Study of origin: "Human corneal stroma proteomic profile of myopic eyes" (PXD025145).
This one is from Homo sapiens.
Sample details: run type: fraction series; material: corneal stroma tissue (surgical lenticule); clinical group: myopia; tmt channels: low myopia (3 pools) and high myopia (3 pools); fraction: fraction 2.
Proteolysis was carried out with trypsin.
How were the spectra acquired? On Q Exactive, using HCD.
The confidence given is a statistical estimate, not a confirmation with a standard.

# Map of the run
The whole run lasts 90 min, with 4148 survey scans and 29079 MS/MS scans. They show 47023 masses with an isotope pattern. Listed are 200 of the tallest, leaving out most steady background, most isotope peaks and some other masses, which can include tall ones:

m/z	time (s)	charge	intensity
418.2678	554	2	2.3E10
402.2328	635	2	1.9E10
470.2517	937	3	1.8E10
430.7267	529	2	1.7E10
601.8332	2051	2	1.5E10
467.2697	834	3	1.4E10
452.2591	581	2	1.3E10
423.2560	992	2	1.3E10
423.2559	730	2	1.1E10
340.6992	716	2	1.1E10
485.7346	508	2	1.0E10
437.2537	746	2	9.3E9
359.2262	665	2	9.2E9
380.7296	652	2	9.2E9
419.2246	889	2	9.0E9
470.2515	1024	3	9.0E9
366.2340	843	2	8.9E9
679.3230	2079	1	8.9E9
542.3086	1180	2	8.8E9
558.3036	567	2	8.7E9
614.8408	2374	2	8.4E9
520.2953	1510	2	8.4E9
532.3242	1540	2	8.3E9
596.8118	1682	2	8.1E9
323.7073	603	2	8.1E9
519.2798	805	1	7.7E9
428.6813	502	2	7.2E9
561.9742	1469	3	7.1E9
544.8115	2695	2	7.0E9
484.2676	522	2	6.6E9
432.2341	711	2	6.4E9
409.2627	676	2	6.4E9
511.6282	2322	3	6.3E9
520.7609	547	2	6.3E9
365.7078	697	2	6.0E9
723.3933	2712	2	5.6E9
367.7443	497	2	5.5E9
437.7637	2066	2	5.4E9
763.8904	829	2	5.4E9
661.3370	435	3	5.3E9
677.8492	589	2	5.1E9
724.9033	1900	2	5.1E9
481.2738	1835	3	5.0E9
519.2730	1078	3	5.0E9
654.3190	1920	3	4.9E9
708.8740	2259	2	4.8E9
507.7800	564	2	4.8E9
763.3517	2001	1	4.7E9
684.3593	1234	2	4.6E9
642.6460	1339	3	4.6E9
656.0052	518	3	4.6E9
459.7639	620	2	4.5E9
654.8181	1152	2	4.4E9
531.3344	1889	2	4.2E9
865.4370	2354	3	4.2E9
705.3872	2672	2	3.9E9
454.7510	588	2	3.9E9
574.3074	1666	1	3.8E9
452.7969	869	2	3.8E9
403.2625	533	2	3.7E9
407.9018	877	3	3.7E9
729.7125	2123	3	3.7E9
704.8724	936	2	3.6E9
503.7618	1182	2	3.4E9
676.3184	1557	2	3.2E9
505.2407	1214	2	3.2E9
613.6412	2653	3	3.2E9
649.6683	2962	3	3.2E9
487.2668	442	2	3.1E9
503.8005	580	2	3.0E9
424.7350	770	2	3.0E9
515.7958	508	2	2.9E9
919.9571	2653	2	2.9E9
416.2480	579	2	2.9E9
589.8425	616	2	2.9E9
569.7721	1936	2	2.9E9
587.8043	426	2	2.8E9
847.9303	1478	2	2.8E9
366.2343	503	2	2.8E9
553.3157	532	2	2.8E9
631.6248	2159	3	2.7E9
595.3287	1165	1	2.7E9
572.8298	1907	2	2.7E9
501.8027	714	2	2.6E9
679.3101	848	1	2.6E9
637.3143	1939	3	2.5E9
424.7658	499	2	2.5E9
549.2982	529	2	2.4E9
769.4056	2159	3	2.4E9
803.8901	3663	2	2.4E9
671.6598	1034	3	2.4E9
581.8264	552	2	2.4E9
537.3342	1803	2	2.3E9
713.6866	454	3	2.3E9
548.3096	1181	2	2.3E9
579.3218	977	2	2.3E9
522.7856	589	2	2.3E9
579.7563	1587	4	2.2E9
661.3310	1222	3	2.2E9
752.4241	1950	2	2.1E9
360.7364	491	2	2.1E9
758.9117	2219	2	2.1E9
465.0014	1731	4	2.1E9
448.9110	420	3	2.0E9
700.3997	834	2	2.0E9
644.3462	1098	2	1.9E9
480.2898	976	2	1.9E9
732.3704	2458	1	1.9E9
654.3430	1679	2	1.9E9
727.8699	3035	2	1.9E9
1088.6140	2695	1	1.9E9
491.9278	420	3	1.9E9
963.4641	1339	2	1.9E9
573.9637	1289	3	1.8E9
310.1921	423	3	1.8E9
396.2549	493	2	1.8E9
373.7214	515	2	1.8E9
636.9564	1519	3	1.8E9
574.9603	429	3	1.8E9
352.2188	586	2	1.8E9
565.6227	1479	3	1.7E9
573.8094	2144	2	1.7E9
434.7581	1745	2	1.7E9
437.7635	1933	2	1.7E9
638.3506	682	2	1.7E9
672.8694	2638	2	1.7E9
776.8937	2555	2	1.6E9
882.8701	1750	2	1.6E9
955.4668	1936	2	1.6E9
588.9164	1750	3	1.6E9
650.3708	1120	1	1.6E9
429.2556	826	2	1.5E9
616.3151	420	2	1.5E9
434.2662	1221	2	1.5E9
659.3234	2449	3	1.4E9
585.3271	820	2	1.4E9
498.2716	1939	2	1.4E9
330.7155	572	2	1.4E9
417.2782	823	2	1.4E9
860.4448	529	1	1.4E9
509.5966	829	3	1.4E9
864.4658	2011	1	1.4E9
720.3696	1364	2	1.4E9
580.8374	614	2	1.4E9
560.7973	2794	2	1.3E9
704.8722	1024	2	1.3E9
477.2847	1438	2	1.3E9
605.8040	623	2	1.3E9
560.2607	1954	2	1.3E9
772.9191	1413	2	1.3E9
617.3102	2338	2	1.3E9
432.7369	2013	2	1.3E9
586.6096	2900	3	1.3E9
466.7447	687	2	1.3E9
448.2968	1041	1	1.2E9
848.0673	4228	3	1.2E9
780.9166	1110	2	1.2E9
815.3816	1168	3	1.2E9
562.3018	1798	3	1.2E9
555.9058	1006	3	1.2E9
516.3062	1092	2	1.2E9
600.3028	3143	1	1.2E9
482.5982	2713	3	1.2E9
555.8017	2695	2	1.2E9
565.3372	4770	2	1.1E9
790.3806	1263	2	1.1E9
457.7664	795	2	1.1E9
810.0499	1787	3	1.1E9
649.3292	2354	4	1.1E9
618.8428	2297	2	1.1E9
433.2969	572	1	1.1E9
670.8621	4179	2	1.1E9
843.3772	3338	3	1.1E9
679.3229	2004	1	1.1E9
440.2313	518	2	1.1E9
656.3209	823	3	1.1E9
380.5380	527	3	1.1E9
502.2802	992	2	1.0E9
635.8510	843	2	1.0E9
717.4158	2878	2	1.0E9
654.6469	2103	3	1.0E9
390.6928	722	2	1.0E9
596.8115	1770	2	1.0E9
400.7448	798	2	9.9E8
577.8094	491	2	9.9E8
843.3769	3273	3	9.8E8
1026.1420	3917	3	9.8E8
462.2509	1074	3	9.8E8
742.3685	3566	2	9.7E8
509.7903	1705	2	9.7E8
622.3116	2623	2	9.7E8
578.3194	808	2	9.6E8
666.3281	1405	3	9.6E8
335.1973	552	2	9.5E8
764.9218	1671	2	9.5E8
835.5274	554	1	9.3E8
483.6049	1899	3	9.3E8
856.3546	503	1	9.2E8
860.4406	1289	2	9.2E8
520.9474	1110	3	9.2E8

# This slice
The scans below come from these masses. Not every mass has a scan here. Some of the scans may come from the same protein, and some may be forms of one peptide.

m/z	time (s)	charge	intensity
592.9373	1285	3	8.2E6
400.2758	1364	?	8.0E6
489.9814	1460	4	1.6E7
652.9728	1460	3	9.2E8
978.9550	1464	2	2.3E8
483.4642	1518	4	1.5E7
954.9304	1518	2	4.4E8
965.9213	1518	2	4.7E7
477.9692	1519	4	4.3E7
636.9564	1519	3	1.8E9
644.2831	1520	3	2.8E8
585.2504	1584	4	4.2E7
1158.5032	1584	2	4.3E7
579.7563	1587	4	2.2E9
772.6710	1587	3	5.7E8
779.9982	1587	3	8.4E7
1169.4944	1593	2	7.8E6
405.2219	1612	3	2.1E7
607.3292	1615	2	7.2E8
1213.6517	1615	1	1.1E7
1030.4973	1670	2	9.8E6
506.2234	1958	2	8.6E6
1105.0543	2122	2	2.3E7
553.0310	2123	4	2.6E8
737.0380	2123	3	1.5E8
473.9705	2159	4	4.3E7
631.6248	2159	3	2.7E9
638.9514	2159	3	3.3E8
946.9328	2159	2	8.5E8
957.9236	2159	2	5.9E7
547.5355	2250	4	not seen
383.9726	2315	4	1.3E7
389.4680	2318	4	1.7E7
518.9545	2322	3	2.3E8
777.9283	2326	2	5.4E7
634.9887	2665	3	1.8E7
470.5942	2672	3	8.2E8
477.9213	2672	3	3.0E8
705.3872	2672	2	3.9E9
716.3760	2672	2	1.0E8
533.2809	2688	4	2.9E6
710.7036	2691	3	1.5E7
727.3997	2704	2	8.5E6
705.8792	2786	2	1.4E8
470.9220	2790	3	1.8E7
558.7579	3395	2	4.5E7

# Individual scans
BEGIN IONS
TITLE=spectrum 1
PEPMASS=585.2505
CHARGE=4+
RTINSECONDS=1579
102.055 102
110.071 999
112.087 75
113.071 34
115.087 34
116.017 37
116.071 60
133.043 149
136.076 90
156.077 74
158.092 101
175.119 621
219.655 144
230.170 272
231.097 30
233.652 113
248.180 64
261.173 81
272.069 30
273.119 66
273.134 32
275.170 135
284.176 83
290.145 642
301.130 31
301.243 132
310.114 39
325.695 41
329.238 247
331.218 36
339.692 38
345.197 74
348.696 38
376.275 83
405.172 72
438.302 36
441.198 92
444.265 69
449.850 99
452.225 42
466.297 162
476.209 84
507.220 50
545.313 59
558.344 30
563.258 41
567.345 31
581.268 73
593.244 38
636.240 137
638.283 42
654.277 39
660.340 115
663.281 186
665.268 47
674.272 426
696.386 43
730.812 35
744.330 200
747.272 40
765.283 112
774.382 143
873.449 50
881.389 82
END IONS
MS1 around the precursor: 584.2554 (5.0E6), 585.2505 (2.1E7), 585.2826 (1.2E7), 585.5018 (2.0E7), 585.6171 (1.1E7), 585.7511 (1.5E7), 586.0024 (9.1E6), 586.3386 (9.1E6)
Peak labels:
mz,ion
175.119,y1
290.145,y2
405.172,y3
476.209,y4
636.240,y5
765.283,y6
593.244,y10++
329.238,b1
466.297,b2
233.652,b2++
567.345,b3
284.176,b3++
696.386,b4
348.696,b4++
674.272,b9++
449.850,b9+++
730.812,b10++
158.092,y1-NH3
273.119,y2-NH3
310.114,y5-NH3++
747.272,y6-H2O
275.170,b3-H2O++
339.692,b4-H2O++
665.268,b9-H2O++
301.243,a1
438.302,a2
231.097,int(TE)
102.055,imm. E
110.071,imm. H
112.087,imm. R-NH3
133.043,imm. C(cam)
230.170,whole tag
Ranked matches:
  (tmt)-VHTEC(cam)C(cam)HGDLLEC(cam)ADDR and a sodium ion in place of a proton (+21.982 Da), position not fixed by the fragments (0.90)

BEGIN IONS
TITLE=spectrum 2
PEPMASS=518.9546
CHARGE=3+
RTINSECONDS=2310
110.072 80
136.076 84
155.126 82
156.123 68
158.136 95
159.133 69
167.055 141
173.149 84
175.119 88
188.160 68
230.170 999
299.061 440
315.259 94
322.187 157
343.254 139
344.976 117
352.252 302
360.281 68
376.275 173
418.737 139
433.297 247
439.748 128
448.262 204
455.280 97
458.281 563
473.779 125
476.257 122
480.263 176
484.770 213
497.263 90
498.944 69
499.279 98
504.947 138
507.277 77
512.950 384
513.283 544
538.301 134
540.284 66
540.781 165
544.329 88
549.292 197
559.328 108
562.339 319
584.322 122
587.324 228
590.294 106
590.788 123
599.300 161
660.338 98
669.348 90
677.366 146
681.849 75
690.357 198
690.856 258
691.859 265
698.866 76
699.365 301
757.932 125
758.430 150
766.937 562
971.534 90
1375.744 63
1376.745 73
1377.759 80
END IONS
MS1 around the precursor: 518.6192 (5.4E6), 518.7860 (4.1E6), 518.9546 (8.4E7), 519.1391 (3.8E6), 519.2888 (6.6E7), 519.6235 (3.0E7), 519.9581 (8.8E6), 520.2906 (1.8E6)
Peak labels:
mz,ion
376.275,y1
433.297,y2
562.339,y3
677.366,y4
473.779,y6++
549.292,y7++
343.254,b1
458.281,b2
439.748,b5++
497.263,b6++
590.294,b8++
544.329,y3-H2O
660.338,y4-NH3
540.284,y7-H2O++
540.781,y7-NH3++
315.259,a1
512.950,precursor-H2O+++
513.283,precursor-NH3+++
230.170,whole tag
Ranked matches:
  (tmt)-LDELRDEGK(tmt) plus a sodium ion in place of a proton (+21.982 Da), site not determined (0.90)

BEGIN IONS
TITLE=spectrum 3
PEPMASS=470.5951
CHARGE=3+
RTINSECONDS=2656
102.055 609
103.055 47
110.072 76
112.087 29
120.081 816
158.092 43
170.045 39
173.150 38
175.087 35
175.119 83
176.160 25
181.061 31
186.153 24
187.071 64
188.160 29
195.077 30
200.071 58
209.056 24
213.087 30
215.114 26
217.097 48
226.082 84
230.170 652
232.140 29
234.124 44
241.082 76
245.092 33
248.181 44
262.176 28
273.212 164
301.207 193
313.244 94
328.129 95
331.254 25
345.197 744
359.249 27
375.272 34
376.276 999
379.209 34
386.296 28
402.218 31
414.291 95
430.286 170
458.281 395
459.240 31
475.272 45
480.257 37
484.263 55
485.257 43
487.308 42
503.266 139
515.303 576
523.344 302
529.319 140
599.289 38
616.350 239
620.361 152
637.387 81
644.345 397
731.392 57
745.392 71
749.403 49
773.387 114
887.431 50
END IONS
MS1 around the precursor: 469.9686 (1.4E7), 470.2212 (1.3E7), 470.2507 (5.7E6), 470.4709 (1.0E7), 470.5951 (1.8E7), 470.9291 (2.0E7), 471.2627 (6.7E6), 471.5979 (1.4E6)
Peak labels:
mz,ion
376.276,y1
523.344,y2
262.176,y2++
637.387,y3
345.197,b1
458.281,b2
515.303,b3
644.345,b4
773.387,b5
887.431,b6
359.249,y1-NH3
620.361,y3-NH3
749.403,y4-NH3
430.286,a2
487.308,a3
616.350,a4
745.392,a5
187.071,int(GE)
102.055,imm. E
120.081,imm. F
230.170,whole tag
Ranked matches:
  (tmt)-DLGEENFK(tmt) (0.99)

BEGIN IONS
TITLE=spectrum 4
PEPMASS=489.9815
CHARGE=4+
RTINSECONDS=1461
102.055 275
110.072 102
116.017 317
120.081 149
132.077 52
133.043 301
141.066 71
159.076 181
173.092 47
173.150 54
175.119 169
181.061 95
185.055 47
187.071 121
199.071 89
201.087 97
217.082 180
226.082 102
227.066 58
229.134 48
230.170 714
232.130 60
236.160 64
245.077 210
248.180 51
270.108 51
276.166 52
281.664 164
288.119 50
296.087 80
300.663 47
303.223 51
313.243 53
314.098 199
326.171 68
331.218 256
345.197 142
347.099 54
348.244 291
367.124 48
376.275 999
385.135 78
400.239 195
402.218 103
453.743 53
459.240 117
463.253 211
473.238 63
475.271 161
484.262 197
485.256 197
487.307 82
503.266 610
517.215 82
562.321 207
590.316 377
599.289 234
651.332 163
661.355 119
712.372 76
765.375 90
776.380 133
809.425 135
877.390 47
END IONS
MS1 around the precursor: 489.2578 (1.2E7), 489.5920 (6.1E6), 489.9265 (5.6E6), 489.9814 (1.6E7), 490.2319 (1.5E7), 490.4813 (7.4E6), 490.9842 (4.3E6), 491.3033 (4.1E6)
Peak labels:
mz,ion
376.275,y1
651.332,y3
326.171,y3++
765.375,y4
331.218,b1
590.316,b3
661.355,b4
776.380,b5
877.390,y5-NH3
473.238,b2-H2O
303.223,a1
463.253,a2
562.321,a3
270.108,int(ESA-H2O)
288.119,int(ESA)
102.055,imm. E
133.043,imm. C(cam)
230.170,whole tag
Ranked matches:
  (tmt)-TC(cam)VADESAENC(cam)DK(tmt) (0.99)

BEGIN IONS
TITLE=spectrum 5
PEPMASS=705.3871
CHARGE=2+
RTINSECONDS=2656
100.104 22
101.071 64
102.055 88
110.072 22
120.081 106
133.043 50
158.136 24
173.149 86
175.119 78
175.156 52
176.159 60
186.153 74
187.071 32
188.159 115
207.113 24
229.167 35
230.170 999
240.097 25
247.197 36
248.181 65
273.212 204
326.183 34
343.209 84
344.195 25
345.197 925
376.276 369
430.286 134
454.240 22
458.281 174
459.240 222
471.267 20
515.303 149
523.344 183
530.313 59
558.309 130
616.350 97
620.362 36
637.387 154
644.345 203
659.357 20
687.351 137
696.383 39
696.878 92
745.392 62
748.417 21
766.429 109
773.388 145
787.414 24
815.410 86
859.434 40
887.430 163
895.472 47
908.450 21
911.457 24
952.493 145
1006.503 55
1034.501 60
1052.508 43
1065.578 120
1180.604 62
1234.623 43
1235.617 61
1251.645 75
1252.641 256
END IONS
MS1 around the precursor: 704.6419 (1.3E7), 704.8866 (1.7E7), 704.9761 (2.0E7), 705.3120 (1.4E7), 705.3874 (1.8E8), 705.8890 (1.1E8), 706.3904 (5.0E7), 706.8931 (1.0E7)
The same neutral mass as scan 3, in a different charge state and at about the same time. Recurring here: scan 3's b2, b3, b4, b5, b6, y1, y2 and y3.
Peak labels:
mz,ion
376.276,y1
523.344,y2
637.387,y3
766.429,y4
895.472,y5
952.493,y6
1065.578,y7
345.197,b1
458.281,b2
515.303,b3
644.345,b4
773.388,b5
887.430,b6
1034.501,b7
620.362,y3-NH3
748.417,y4-H2O
430.286,a2
616.350,a4
745.392,a5
859.434,a6
1006.503,a7
696.383,precursor-H2O++
696.878,precursor-NH3++
187.071,int(GE)
102.055,imm. E
120.081,imm. F
230.170,whole tag
Ranked matches:
  (tmt)-DLGEENFK(tmt) (0.99)

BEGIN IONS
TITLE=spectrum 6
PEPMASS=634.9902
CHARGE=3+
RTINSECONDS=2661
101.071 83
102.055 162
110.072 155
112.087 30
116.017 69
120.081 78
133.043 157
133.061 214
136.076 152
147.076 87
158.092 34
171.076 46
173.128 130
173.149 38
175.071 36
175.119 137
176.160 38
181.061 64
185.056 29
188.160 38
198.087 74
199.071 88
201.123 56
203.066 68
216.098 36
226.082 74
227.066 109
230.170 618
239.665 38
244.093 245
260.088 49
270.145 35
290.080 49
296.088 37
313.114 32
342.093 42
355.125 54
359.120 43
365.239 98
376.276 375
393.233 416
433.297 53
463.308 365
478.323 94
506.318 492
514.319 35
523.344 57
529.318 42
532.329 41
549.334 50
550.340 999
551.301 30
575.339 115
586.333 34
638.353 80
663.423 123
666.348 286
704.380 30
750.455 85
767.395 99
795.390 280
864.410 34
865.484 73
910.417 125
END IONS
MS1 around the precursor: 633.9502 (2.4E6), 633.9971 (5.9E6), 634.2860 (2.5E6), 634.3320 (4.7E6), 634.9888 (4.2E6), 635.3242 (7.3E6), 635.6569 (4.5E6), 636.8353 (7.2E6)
Peak labels:
mz,ion
376.276,y1
463.308,y2
550.340,y3
663.423,y4
750.455,y5
865.484,y6
393.233,b1
506.318,b2
666.348,b3
795.390,b4
910.417,b5
532.329,y3-H2O
365.239,a1
478.323,a2
638.353,a3
767.395,a4
147.076,int(SS-CO)
173.128,int(SI-CO)
175.071,int(SS)
185.056,int(DS-H2O)
201.123,int(SI)
203.066,int(DS)
216.098,int(N(deam)Q-CO)
244.093,int(N(deam)Q)
290.080,int(C(cam)E)
359.120,int(N(deam)QD)
101.071,imm. Q
102.055,imm. E
133.043,imm. C(cam)
136.076,imm. Y
230.170,whole tag
Ranked matches:
  (tmt)-YIC(cam)EN(deam)QDSISSK(tmt) (0.98)

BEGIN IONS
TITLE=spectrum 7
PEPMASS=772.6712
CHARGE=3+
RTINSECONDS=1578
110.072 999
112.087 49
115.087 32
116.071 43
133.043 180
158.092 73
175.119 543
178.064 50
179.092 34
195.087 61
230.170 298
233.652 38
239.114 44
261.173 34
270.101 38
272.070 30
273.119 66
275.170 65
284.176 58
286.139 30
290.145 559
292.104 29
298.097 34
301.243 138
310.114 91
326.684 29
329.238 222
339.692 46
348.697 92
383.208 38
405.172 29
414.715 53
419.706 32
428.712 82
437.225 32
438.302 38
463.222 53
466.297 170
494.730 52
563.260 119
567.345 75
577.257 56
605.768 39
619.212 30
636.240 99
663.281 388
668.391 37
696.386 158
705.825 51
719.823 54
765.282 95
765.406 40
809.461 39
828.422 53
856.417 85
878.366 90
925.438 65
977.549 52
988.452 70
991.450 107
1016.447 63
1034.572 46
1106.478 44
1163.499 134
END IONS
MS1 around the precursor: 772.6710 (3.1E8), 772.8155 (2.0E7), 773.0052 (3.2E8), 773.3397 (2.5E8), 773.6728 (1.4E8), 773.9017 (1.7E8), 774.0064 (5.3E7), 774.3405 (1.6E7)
Compared with scan 1, the neutral mass is about 21.98 Da lighter. Recurring here: scan 1's b3++, b4, b4++, y1, y2, y3, y5 and y6. Moved by the same mass, divided by the ion's charge: scan 1's b9++ to 663.281, b10++ to 719.823.
Peak labels:
mz,ion
175.119,y1
290.145,y2
405.172,y3
636.240,y5
765.282,y6
878.366,y7
991.450,y8
1106.478,y9
1163.499,y10
329.238,b1
466.297,b2
233.652,b2++
567.345,b3
284.176,b3++
696.386,b4
348.697,b4++
856.417,b5
428.712,b5++
1016.447,b6
577.257,b7++
605.768,b8++
663.281,b9++
719.823,b10++
158.092,y1-NH3
273.119,y2-NH3
619.212,y5-NH3
275.170,b3-H2O++
339.692,b4-H2O++
419.706,b5-H2O++
301.243,a1
438.302,a2
668.391,a4
828.422,a5
988.452,a6
195.087,int(HG)
239.114,int(HT)
270.101,int(C(cam)H-CO)
286.139,int(GDL)
298.097,int(C(cam)H)
310.114,int(HGD)
110.072,imm. H
112.087,imm. R-NH3
133.043,imm. C(cam)
230.170,whole tag
Ranked matches:
  (tmt)-VHTEC(cam)C(cam)HGDLLEC(cam)ADDR (0.99)

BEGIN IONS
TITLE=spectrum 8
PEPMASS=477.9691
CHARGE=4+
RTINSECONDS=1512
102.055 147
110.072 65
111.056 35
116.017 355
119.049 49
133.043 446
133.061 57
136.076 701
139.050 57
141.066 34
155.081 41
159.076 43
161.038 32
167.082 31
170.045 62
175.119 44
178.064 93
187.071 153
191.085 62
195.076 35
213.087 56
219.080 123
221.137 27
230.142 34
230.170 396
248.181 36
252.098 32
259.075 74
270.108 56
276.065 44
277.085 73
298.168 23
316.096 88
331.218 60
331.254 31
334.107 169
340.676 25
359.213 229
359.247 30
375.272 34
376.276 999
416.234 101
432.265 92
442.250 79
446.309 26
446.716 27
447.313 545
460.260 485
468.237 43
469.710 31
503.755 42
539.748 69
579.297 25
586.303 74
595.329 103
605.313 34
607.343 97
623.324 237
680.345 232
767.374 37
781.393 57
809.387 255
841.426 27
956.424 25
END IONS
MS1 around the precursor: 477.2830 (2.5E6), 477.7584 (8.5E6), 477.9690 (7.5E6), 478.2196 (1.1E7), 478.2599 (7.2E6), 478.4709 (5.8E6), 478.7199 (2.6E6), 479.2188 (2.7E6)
Peak labels:
mz,ion
376.276,y1
447.313,y2
607.343,y3
767.374,y4
359.213,b1
460.260,b2
623.324,b3
680.345,b4
809.387,b5
956.424,b6
359.247,y1-NH3
442.250,b2-H2O
605.313,b3-H2O
331.218,a1
432.265,a2
595.329,a3
781.393,a5
159.076,int(GE-CO)
187.071,int(GE)
191.085,int(M(ox)A-CO)
219.080,int(M(ox)A)
259.075,int(EM(ox)-H2O)
276.065,int(DC(cam))
277.085,int(EM(ox))
316.096,int(GEM(ox)-H2O)
334.107,int(GEM(ox))
102.055,imm. E
133.043,imm. C(cam)
136.076,imm. Y
230.170,whole tag
Ranked matches:
  (tmt)-ETYGEM(ox)ADC(cam)C(cam)AK(tmt) (0.99)

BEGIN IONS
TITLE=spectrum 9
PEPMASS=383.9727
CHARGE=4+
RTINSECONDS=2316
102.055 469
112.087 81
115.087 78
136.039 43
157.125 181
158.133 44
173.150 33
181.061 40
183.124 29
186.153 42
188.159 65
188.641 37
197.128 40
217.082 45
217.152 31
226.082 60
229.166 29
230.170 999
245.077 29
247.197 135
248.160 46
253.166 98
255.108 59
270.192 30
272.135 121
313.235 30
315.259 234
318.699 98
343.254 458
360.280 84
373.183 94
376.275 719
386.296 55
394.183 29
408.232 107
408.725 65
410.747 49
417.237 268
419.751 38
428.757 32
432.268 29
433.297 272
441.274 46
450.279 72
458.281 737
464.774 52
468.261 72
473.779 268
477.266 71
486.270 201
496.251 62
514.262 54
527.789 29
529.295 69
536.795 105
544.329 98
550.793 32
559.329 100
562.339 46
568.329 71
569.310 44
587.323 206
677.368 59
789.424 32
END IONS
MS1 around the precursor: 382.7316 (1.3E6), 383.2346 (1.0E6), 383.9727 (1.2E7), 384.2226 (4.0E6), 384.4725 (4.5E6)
Against scan 2, the neutral mass is about 21.98 Da lighter. Shared peaks include that scan's b1, b2, y1, y2, y3, y4 and y6++. Moved by the same mass, divided by the ion's charge: that scan's b5++ to 428.757, b6++ to 486.270.
Peak labels:
mz,ion
376.275,y1
188.641,y1++
433.297,y2
217.152,y2++
562.339,y3
677.368,y4
417.237,y5++
473.779,y6++
343.254,b1
458.281,b2
587.323,b3
428.757,b5++
486.270,b6++
550.793,b7++
544.329,y3-H2O
408.232,y5-H2O++
408.725,y5-NH3++
464.774,y6-H2O++
529.295,y7-H2O++
569.310,b3-H2O
419.751,b5-H2O++
477.266,b6-H2O++
315.259,a1
559.329,a3
217.082,int(DE-CO)
245.077,int(DE)
270.192,int(LR)
272.135,int(RD)
514.262,int(DELR)
102.055,imm. E
112.087,imm. R-NH3
230.170,whole tag
Ranked matches:
  (tmt)-LDELRDEGK(tmt) (0.99)

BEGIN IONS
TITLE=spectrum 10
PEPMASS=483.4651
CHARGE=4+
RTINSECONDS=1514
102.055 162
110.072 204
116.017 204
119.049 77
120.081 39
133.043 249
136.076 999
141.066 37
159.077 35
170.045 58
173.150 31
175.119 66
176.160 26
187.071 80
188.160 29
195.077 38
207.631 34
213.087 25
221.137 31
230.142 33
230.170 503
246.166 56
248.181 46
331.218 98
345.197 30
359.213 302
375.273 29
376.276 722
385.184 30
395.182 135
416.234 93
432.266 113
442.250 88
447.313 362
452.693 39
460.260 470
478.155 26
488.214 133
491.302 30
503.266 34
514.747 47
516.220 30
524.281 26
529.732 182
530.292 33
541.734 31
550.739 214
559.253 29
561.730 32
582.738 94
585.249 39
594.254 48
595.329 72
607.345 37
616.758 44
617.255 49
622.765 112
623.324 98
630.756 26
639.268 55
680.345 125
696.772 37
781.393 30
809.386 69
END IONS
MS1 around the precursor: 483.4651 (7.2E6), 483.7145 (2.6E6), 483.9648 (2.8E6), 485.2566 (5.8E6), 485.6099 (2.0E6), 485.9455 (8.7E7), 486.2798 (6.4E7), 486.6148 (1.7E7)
Compared with scan 8, this peptide measures about 21.98 Da heavier. Shared peaks include scan 8's b1, b2, b3, b4, b5, y1, y2 and y3.
Peak labels:
mz,ion
376.276,y1
447.313,y2
607.345,y3
452.693,y5++
488.214,y6++
561.730,y7++
359.213,b1
460.260,b2
623.324,b3
680.345,b4
809.386,b5
529.732,y7-CH4SO++
442.250,b2-H2O
331.218,a1
432.266,a2
595.329,a3
781.393,a5
159.077,int(GE-CO)
187.071,int(GE)
102.055,imm. E
133.043,imm. C(cam)
136.076,imm. Y
230.170,whole tag
Ranked matches:
  (tmt)-ETYGEM(ox)ADC(cam)C(cam)AK(tmt) with a sodium ion in place of a proton (+21.982 Da) (unlocalised) (0.90)

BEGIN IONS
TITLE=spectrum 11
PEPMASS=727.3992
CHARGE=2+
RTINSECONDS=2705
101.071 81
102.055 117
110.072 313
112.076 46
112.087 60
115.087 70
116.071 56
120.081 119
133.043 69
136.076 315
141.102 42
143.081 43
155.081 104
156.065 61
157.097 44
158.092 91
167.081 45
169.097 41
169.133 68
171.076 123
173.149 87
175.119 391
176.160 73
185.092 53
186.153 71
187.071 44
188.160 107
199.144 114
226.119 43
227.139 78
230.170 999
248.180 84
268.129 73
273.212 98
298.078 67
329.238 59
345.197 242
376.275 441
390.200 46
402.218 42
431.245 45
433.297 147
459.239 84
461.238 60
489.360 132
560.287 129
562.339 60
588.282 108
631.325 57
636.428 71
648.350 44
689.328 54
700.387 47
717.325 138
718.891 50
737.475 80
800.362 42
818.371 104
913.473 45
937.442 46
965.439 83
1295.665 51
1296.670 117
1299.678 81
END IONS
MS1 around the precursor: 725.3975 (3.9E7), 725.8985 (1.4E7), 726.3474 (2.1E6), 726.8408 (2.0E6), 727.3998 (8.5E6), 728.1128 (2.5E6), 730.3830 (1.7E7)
Peak labels:
mz,ion
376.275,y1
489.360,y2
636.428,y3
737.475,y4
345.197,b1
459.239,b2
588.282,b3
717.325,b4
818.371,b5
965.439,b6
800.362,b5-H2O
431.245,a2
560.287,a3
689.328,a4
937.442,a6
718.891,precursor-NH3++
102.055,imm. E
120.081,imm. F
230.170,whole tag
Ranked matches:
  (tmt)-DNEETFLK(tmt) (0.99)

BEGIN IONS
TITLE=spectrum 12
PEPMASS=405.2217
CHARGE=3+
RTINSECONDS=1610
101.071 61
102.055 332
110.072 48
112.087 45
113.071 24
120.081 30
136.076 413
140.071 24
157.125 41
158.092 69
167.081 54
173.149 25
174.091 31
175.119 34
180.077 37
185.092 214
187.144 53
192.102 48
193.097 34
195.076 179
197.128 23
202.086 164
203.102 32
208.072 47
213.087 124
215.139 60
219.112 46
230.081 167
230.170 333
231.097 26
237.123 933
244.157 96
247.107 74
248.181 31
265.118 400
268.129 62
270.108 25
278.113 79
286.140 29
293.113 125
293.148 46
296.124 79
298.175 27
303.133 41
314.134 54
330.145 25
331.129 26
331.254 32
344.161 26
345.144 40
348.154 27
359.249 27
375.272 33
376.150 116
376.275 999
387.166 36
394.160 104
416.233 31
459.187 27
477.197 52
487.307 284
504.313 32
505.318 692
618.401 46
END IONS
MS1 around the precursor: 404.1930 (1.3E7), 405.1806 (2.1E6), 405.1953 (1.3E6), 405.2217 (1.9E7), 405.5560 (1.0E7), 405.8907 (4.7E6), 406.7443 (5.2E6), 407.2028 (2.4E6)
Peak labels:
mz,ion
376.275,y1
505.318,y2
618.401,y3
265.118,b2
394.160,b3
359.249,y1-NH3
487.307,y2-H2O
244.157,y2-H2O++
247.107,b2-H2O
376.150,b3-H2O
477.197,b4-H2O
237.123,a2
185.092,int(TT-H2O)
187.144,int(TL-CO)
197.128,int(TL-H2O)
203.102,int(TT)
213.087,int(ET-H2O)
215.139,int(TL)
231.097,int(ET)
293.113,int(YE)
102.055,imm. E
136.076,imm. Y
230.170,whole tag
Ranked matches:
  TYETTLEK(tmt) (0.98)

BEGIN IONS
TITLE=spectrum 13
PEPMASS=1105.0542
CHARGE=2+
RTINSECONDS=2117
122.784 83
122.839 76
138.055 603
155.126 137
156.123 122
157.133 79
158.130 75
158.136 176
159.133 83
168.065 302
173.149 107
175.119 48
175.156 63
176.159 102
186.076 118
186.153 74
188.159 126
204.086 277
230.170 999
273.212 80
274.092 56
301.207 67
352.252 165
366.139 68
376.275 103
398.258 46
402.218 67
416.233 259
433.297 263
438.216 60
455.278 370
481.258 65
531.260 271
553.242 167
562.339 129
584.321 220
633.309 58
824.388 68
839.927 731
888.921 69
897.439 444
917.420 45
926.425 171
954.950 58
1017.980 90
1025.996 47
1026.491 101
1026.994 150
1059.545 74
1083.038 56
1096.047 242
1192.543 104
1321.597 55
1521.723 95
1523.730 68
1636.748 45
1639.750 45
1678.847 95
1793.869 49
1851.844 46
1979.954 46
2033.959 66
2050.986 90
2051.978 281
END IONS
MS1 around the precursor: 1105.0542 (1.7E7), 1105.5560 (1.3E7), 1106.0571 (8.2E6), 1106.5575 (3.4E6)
Peak labels:
mz,ion
376.275,y1
433.297,y2
584.321,y3
1192.543,y8
1321.597,y9
1678.847,y10
839.927,y10++
1793.869,y11
897.439,y11++
954.950,y12++
301.207,b1
416.233,b2
531.260,b3
917.420,b12++
273.212,a1
1096.047,precursor-H2O++
230.170,whole tag
Ranked matches:
  (tmt)-ADDK(tmt)ETC(cam)FAEEGK(tmt), carrying a sodium ion in place of a proton (+21.982 Da) at an undetermined site (0.90)

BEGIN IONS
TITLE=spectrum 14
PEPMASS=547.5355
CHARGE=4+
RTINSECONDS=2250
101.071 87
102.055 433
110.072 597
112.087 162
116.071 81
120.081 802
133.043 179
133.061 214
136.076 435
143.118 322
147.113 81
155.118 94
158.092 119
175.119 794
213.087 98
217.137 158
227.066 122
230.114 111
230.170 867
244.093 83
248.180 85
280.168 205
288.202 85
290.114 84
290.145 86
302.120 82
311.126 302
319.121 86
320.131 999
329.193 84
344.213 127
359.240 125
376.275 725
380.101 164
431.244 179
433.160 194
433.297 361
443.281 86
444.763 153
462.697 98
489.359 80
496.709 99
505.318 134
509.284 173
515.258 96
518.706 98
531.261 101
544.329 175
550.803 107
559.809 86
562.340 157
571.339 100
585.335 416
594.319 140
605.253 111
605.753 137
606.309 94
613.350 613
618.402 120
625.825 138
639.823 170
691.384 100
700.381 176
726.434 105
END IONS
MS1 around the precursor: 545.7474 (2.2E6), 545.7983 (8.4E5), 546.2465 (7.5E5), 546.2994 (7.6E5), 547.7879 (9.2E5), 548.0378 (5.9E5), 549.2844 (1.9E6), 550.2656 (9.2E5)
Compared with scan 13, this peptide measures about 21.98 Da lighter. The peaks in common include that scan's b3, y1 and y2. Moved by the same mass: scan 13's y3 to 562.340.
Peak labels:
mz,ion
376.275,y1
433.297,y2
562.340,y3
691.384,y4
531.261,b3
444.763,b4++
509.284,b5++
559.809,b6++
639.823,b7++
544.329,y3-H2O
550.803,b6-H2O++
102.055,imm. E
120.081,imm. F
133.043,imm. C(cam)
230.170,whole tag
Ranked matches:
  (tmt)-ADDK(tmt)ETC(cam)FAEEGK(tmt) (0.99)

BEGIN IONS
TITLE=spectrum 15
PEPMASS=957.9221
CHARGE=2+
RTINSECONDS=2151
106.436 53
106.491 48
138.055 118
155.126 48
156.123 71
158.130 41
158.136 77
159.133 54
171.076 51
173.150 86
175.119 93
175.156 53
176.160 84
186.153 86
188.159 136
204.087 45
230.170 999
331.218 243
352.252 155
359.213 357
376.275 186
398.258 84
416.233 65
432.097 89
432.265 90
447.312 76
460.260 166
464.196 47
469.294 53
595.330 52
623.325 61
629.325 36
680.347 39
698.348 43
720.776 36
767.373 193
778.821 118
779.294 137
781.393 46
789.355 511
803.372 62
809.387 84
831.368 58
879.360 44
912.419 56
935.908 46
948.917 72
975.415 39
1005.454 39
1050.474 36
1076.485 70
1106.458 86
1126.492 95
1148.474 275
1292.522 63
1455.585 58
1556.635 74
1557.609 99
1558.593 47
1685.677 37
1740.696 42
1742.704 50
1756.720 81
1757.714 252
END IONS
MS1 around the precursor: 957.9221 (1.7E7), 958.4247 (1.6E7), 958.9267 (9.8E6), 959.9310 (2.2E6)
Compared with scan 10, the neutral mass is about 16.00 Da lighter. Recurring here: scan 10's b1, b2, b3, b4, b5, y1 and y2.
Peak labels:
mz,ion
376.275,y1
447.312,y2
767.373,y4
975.415,y6
1106.458,y7
1292.522,y9
1455.585,y10
1556.635,y11
778.821,y11++
359.213,b1
460.260,b2
623.325,b3
680.347,b4
809.387,b5
1148.474,b8
331.218,a1
432.265,a2
595.330,a3
781.393,a5
948.917,precursor-H2O++
230.170,whole tag
Ranked matches:
  (tmt)-ETYGEMADC(cam)C(cam)AK(tmt) with a sodium ion in place of a proton (+21.982 Da); the site is not settled (0.90)

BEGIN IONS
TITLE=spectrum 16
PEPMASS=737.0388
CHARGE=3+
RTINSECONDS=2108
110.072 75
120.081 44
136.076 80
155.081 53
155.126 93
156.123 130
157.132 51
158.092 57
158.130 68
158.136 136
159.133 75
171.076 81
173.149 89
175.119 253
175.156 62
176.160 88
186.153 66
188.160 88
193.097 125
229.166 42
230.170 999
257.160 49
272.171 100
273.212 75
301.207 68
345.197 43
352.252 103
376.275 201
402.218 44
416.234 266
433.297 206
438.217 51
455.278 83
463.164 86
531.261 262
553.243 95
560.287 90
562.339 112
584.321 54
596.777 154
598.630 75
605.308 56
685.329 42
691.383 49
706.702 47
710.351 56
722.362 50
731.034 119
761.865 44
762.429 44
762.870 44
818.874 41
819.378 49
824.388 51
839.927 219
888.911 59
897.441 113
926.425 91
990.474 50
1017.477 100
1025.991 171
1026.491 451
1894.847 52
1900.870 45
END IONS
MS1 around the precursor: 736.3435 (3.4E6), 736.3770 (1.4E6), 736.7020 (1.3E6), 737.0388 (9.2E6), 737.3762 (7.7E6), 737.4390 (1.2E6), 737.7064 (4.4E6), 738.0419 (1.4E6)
The same neutral mass as scan 13, at another charge and at about the same time. A modification may sit on another residue here, which would move the fragments between the two sites. Shared peaks include scan 13's b1, b2, b3, y1, y2, y10++ and y11++.
Peak labels:
mz,ion
376.275,y1
433.297,y2
562.339,y3
691.383,y4
839.927,y10++
560.287,y10+++
897.441,y11++
598.630,y11+++
301.207,b1
416.234,b2
531.261,b3
824.388,b10++
888.911,b11++
273.212,a1
731.034,precursor-H2O+++
120.081,imm. F
230.170,whole tag
Ranked matches:
  (tmt)-ADDK(tmt)ETC(cam)FAEEGK(tmt) with a sodium ion in place of a proton (+21.982 Da) (unlocalised) (0.90)

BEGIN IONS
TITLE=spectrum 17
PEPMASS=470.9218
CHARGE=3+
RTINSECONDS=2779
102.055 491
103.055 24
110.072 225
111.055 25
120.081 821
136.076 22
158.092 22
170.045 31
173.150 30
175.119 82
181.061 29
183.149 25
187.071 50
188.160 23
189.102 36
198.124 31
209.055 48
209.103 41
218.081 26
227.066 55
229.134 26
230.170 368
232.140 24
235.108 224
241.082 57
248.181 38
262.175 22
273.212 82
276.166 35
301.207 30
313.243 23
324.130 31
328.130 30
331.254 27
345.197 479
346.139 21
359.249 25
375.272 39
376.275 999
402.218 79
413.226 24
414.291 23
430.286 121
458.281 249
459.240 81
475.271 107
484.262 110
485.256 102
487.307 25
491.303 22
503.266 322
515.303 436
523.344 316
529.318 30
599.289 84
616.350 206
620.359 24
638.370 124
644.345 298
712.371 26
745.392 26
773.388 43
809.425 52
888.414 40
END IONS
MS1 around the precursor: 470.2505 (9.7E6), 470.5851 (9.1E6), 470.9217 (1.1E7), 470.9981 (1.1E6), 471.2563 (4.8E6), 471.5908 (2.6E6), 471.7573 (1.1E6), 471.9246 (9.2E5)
Compared with scan 3, the neutral mass is about 0.98 Da heavier. The peaks in common include that scan's b1, b2, b3, b4, b5, y1, y2 and y2++. Shifted by that mass: scan 3's b6 to 888.414, y3 to 638.370.
Peak labels:
mz,ion
376.275,y1
523.344,y2
262.175,y2++
638.370,y3
345.197,b1
458.281,b2
515.303,b3
644.345,b4
773.388,b5
888.414,b6
359.249,y1-NH3
620.359,y3-H2O
430.286,a2
487.307,a3
616.350,a4
745.392,a5
187.071,int(GE)
102.055,imm. E
120.081,imm. F
230.170,whole tag
Ranked matches:
  (tmt)-DLGEEN(deam)FK(tmt) (0.99)

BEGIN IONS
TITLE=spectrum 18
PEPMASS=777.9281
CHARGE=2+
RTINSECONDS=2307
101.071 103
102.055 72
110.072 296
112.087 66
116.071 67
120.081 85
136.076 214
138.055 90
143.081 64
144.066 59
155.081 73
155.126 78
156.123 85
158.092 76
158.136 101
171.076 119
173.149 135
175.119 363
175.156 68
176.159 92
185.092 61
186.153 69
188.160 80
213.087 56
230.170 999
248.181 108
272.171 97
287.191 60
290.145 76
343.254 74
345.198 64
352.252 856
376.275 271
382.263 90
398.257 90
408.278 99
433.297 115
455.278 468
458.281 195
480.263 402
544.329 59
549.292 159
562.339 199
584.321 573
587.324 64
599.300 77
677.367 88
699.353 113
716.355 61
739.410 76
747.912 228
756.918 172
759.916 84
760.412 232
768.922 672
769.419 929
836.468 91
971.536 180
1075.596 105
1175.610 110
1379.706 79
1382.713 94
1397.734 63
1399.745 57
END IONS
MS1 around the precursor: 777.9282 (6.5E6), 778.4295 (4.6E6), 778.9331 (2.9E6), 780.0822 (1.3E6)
The same neutral mass as scan 2, at another charge and at about the same time. A modification may sit on another residue here, which would move the fragments between the two sites. Recurring here: that scan's b1, b2, y1, y2 and y7++.
Peak labels:
mz,ion
376.275,y1
433.297,y2
584.321,y3
699.353,y4
549.292,y7++
343.254,b1
458.281,b2
587.324,b3
971.536,b6
768.922,precursor-H2O++
769.419,precursor-NH3++
102.055,imm. E
112.087,imm. R-NH3
230.170,whole tag
Ranked matches:
  (tmt)-LDELRDEGK(tmt) with a sodium ion in place of a proton (+21.982 Da) (unlocalised) (0.90)

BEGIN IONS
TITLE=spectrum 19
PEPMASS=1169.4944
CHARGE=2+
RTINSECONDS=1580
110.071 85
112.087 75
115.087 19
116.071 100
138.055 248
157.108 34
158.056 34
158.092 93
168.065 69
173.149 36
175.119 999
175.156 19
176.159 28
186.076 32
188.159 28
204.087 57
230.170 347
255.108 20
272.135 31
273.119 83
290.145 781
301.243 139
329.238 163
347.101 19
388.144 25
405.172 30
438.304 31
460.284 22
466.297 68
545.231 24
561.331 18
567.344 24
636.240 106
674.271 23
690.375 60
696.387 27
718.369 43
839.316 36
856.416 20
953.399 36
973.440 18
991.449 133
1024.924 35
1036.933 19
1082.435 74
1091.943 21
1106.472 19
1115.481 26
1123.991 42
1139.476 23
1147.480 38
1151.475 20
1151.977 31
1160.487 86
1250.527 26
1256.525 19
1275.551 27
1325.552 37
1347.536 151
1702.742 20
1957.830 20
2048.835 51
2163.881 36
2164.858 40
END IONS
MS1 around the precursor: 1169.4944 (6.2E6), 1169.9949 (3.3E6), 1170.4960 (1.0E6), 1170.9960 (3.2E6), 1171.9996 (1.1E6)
Same neutral mass as scan 1, in a different charge state and at about the same time. A modification may sit on another residue here, which would move the fragments between the two sites. The peaks in common include scan 1's b1, b2, b3, b9++, y1, y2, y3 and y5.
Peak labels:
mz,ion
175.119,y1
290.145,y2
405.172,y3
636.240,y5
991.449,y8
1106.472,y9
329.238,b1
466.297,b2
567.344,b3
718.369,b4
1347.536,b9
674.271,b9++
1702.742,b12
2048.835,b15
1024.924,b15++
2163.881,b16
1082.435,b16++
157.108,y1-H2O
158.092,y1-NH3
272.135,y2-H2O
273.119,y2-NH3
388.144,y3-NH3
973.440,y8-H2O
545.231,y9-NH3++
301.243,a1
438.304,a2
690.375,a4
1160.487,precursor-H2O++
347.101,int(C(cam)AD)
110.071,imm. H
112.087,imm. R-NH3
230.170,whole tag
Ranked matches:
  (tmt)-VHTEC(cam)C(cam)HGDLLEC(cam)ADDR + a sodium ion in place of a proton (+21.982 Da) (site open) (0.90)

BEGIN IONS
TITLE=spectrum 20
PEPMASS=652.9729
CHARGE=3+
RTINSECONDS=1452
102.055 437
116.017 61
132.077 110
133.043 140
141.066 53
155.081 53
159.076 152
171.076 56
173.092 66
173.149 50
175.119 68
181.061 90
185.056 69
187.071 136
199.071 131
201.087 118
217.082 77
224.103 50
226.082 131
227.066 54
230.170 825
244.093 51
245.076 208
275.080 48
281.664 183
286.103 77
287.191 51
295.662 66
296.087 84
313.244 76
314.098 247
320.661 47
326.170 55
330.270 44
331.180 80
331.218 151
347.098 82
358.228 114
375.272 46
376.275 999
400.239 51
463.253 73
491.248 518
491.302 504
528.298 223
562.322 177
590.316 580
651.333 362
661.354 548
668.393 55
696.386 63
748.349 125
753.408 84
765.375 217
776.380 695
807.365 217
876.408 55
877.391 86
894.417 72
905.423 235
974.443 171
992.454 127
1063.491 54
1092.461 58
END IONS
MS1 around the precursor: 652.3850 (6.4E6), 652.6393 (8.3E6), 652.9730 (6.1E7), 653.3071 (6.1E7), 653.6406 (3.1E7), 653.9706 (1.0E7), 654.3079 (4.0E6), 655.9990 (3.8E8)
Same neutral mass as scan 4, at another charge and at about the same time. The peaks in common include that scan's b1, b3, b4, b5, y1, y3, y3++ and y4.
Peak labels:
mz,ion
376.275,y1
491.302,y2
651.333,y3
326.170,y3++
765.375,y4
894.417,y5
331.218,b1
491.248,b2
590.316,b3
661.354,b4
776.380,b5
905.423,b6
992.454,b7
1063.491,b8
748.349,y4-NH3
876.408,y5-H2O
877.391,y5-NH3
974.443,b7-H2O
463.253,a2
562.322,a3
141.066,int(SA-H2O)
159.076,int(SA)
173.092,int(AE-CO)
187.071,int(AD)
199.071,int(ES-H2O)
201.087,int(AE)
217.082,int(ES)
226.082,int(EN-H2O)
227.066,int(DE-H2O)
244.093,int(EN)
245.076,int(DE)
275.080,int(NC(cam))
102.055,imm. E
133.043,imm. C(cam)
230.170,whole tag
Ranked matches:
  (tmt)-TC(cam)VADESAENC(cam)DK(tmt) (0.99)

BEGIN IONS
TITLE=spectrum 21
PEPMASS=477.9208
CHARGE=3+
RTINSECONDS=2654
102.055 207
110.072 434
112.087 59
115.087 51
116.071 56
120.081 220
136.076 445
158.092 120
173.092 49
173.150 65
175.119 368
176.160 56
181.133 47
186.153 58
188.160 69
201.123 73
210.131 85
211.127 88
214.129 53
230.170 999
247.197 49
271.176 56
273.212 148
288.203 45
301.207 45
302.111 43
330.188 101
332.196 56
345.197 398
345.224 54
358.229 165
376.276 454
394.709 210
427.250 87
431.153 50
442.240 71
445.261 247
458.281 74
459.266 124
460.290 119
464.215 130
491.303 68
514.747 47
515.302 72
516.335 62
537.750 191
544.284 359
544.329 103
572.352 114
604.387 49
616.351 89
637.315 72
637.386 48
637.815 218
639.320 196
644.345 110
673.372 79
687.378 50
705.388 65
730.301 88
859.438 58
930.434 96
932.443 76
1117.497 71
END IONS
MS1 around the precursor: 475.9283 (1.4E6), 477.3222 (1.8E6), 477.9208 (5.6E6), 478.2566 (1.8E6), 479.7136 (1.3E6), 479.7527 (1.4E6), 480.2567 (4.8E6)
Relative to scan 3, the neutral mass is about 21.98 Da heavier. Recurring here: that scan's b1, b2, b3, b4, y1 and y3.
Peak labels:
mz,ion
376.276,y1
637.386,y3
394.709,y4++
544.284,y7++
345.197,b1
458.281,b2
515.302,b3
644.345,b4
616.351,a4
102.055,imm. E
120.081,imm. F
230.170,whole tag
Ranked matches:
  (tmt)-DLGEENFK(tmt) and a sodium ion in place of a proton (+21.982 Da), position not fixed by the fragments (0.90)

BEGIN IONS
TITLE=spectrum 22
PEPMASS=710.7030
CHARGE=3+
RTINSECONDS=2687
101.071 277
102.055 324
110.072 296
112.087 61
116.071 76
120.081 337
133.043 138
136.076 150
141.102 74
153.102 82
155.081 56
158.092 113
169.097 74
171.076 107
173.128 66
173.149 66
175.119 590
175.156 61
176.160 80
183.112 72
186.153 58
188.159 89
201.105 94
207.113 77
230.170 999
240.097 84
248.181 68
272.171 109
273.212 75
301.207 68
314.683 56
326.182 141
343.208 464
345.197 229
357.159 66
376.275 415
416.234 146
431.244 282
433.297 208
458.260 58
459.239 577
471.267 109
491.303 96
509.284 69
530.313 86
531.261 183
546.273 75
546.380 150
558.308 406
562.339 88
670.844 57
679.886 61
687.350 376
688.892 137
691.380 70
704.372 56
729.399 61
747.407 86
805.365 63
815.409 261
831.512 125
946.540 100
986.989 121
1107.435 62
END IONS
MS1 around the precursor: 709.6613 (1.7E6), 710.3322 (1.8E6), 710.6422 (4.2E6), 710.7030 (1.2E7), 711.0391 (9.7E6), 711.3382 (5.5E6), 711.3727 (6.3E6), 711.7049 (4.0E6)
Compared with scan 14, the neutral mass is about 57.03 Da lighter. The peaks in common include scan 14's b3, b5++, y1, y2, y3 and y4.
Peak labels:
mz,ion
376.275,y1
433.297,y2
562.339,y3
691.380,y4
301.207,b1
416.234,b2
531.261,b3
509.284,b5++
273.212,a1
102.055,imm. E
120.081,imm. F
230.170,whole tag
Ranked matches:
  (tmt)-ADDK(tmt)ETCFAEEGK(tmt) (0.99)

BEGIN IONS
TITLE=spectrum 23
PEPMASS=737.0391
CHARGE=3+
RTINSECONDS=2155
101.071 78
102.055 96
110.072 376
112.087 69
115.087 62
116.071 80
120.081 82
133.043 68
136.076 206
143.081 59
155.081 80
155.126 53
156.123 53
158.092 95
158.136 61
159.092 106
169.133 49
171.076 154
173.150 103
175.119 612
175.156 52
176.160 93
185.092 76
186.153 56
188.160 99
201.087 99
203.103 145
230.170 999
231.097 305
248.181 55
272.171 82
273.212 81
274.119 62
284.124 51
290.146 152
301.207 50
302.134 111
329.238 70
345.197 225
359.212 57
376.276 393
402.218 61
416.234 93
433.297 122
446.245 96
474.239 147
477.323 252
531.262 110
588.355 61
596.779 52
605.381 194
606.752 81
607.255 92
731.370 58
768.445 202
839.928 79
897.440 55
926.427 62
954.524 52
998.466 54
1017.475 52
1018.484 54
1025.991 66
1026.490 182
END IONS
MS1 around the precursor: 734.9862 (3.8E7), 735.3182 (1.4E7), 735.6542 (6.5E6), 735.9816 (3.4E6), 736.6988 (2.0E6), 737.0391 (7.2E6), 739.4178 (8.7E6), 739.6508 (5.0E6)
Peak labels:
mz,ion
376.276,y1
433.297,y2
596.779,y8++
839.928,y10++
897.440,y11++
301.207,b1
416.234,b2
531.262,b3
273.212,a1
731.370,precursor-NH3+++
102.055,imm. E
120.081,imm. F
133.043,imm. C(cam)
230.170,whole tag
Ranked matches:
  (tmt)-ADDK(tmt)ETC(cam)FAEEGK(tmt) with a sodium ion in place of a proton (+21.982 Da) (unlocalised) (0.40)
  another sequence or form (0.60)

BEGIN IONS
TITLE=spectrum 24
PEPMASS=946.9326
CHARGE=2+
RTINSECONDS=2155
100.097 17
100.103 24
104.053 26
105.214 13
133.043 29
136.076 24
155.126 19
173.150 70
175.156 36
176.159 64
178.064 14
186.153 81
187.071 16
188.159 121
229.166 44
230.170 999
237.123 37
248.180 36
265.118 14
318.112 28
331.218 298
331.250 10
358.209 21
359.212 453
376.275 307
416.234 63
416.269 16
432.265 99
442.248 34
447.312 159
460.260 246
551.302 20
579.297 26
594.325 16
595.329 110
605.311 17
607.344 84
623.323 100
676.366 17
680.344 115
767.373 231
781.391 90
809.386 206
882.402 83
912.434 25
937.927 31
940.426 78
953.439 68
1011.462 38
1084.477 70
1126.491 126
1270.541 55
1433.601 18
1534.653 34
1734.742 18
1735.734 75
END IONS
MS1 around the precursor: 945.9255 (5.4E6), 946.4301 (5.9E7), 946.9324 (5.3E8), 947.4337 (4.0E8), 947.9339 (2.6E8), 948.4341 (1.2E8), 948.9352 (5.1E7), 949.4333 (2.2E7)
Relative to scan 8, this peptide measures about 16.00 Da lighter. Recurring here: scan 8's b2, b3, b4, b5, y1, y2, y3 and y4. Moved by the same mass: scan 8's b6 to 940.426.
Peak labels:
mz,ion
376.275,y1
447.312,y2
607.344,y3
767.373,y4
882.402,y5
953.439,y6
1084.477,y7
1270.541,y9
1433.601,y10
1534.653,y11
359.212,b1
460.260,b2
623.323,b3
680.344,b4
809.386,b5
940.426,b6
1011.462,b7
1126.491,b8
442.248,b2-H2O
605.311,b3-H2O
331.218,a1
432.265,a2
595.329,a3
781.391,a5
912.434,a6
937.927,precursor-H2O++
187.071,int(GE)
237.123,int(TY-CO)
265.118,int(TY)
318.112,int(GEM)
104.053,imm. M
133.043,imm. C(cam)
136.076,imm. Y
230.170,whole tag
Ranked matches:
  (tmt)-ETYGEMADC(cam)C(cam)AK(tmt) (0.99)

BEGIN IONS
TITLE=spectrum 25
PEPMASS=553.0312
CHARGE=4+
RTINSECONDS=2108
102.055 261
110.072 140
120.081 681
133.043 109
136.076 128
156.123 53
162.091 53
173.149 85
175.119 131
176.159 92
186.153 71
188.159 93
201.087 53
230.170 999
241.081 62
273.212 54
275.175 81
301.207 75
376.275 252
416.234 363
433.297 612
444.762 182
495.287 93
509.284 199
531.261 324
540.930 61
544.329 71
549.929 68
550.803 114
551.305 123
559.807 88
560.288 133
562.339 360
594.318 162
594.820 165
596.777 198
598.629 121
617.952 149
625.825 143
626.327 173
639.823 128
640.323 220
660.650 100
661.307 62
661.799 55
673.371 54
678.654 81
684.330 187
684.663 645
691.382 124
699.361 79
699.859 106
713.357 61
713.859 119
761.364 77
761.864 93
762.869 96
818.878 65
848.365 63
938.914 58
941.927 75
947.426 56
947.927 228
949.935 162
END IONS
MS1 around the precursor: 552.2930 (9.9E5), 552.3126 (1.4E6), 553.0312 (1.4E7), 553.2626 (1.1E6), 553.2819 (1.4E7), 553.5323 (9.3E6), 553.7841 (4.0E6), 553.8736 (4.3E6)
Peak labels: none made
Ranked matches: no peptide assigned

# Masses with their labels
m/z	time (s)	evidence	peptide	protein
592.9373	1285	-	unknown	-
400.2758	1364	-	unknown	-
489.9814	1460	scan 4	(tmt)-TC(cam)VADESAENC(cam)DK(tmt)	ALB
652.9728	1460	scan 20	(tmt)-TC(cam)VADESAENC(cam)DK(tmt)	ALB
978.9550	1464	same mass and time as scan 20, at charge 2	(tmt)-TC(cam)VADESAENC(cam)DK(tmt)	ALB
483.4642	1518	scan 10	(tmt)-ETYGEM(ox)ADC(cam)C(cam)AK(tmt) with a sodium ion in place of a proton (+21.982 Da) (unlocalised)	ALB
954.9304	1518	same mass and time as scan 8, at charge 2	(tmt)-ETYGEM(ox)ADC(cam)C(cam)AK(tmt)	ALB
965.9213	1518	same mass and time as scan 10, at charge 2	(tmt)-ETYGEM(ox)ADC(cam)C(cam)AK(tmt) plus a sodium ion in place of a proton (+21.982 Da), site not determined	ALB
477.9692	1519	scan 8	(tmt)-ETYGEM(ox)ADC(cam)C(cam)AK(tmt)	ALB
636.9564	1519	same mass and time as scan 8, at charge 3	(tmt)-ETYGEM(ox)ADC(cam)C(cam)AK(tmt)	ALB
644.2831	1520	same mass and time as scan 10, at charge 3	(tmt)-ETYGEM(ox)ADC(cam)C(cam)AK(tmt) with a sodium ion in place of a proton (+21.982 Da) (unlocalised)	ALB
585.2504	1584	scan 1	(tmt)-VHTEC(cam)C(cam)HGDLLEC(cam)ADDR + a sodium ion in place of a proton (+21.982 Da) (site open)	ALB
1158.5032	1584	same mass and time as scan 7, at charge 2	(tmt)-VHTEC(cam)C(cam)HGDLLEC(cam)ADDR	ALB
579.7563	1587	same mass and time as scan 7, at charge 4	(tmt)-VHTEC(cam)C(cam)HGDLLEC(cam)ADDR	ALB
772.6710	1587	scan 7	(tmt)-VHTEC(cam)C(cam)HGDLLEC(cam)ADDR	ALB
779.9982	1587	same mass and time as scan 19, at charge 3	(tmt)-VHTEC(cam)C(cam)HGDLLEC(cam)ADDR, carrying a sodium ion in place of a proton (+21.982 Da) at an undetermined site	ALB
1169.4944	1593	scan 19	(tmt)-VHTEC(cam)C(cam)HGDLLEC(cam)ADDR and a sodium ion in place of a proton (+21.982 Da), position not fixed by the fragments	ALB
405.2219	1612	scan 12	TYETTLEK(tmt)	ALB
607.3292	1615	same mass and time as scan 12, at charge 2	TYETTLEK(tmt)	ALB
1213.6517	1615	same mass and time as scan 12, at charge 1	TYETTLEK(tmt)	ALB
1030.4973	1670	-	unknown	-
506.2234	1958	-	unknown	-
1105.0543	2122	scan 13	(tmt)-ADDK(tmt)ETC(cam)FAEEGK(tmt) + a sodium ion in place of a proton (+21.982 Da) (site open)	ALB
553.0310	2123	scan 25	unknown	-
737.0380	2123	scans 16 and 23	(tmt)-ADDK(tmt)ETC(cam)FAEEGK(tmt) + a sodium ion in place of a proton (+21.982 Da) (site open)	ALB
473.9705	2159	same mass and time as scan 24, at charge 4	(tmt)-ETYGEMADC(cam)C(cam)AK(tmt)	ALB
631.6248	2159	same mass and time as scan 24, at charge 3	(tmt)-ETYGEMADC(cam)C(cam)AK(tmt)	ALB
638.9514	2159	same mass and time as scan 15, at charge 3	(tmt)-ETYGEMADC(cam)C(cam)AK(tmt) and a sodium ion in place of a proton (+21.982 Da), position not fixed by the fragments	ALB
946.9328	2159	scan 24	(tmt)-ETYGEMADC(cam)C(cam)AK(tmt)	ALB
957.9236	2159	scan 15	(tmt)-ETYGEMADC(cam)C(cam)AK(tmt) with a sodium ion in place of a proton (+21.982 Da); the site is not settled	ALB
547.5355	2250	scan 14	(tmt)-ADDK(tmt)ETC(cam)FAEEGK(tmt)	ALB
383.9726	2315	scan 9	(tmt)-LDELRDEGK(tmt)	ALB
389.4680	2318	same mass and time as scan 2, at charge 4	(tmt)-LDELRDEGK(tmt) and a sodium ion in place of a proton (+21.982 Da), position not fixed by the fragments	ALB
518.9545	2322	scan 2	(tmt)-LDELRDEGK(tmt) and a sodium ion in place of a proton (+21.982 Da), position not fixed by the fragments	ALB
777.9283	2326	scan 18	(tmt)-LDELRDEGK(tmt) with a sodium ion in place of a proton (+21.982 Da); the site is not settled	ALB
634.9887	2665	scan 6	(tmt)-YIC(cam)EN(deam)QDSISSK(tmt)	ALB
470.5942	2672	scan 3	(tmt)-DLGEENFK(tmt)	ALB
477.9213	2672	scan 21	(tmt)-DLGEENFK(tmt) plus a sodium ion in place of a proton (+21.982 Da), site not determined	ALB
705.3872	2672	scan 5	(tmt)-DLGEENFK(tmt)	ALB
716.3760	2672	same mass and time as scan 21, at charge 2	(tmt)-DLGEENFK(tmt) with a sodium ion in place of a proton (+21.982 Da) (unlocalised)	ALB
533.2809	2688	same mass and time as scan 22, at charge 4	(tmt)-ADDK(tmt)ETCFAEEGK(tmt)	ALB
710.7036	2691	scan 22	(tmt)-ADDK(tmt)ETCFAEEGK(tmt)	ALB
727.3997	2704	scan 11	(tmt)-DNEETFLK(tmt)	ALB
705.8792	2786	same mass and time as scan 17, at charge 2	(tmt)-DLGEEN(deam)FK(tmt)	ALB
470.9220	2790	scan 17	(tmt)-DLGEEN(deam)FK(tmt)	ALB
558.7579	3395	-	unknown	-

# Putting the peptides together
- Scans 1, 2, 3, 4, 5, 6, 7, 8, 9, 10, 11, 12, 13, 14, 15, 16, 17, 18, 19, 20, 21, 22 and 24: 9 peptides of Albumin (ALB, P02768). These scans cover residues 37-44, 76-88, 106-117, 153-160, 206-214, 265-281, 287-298, 376-383 and 585-597 of its 609 residues. Scan 23 may belong here too.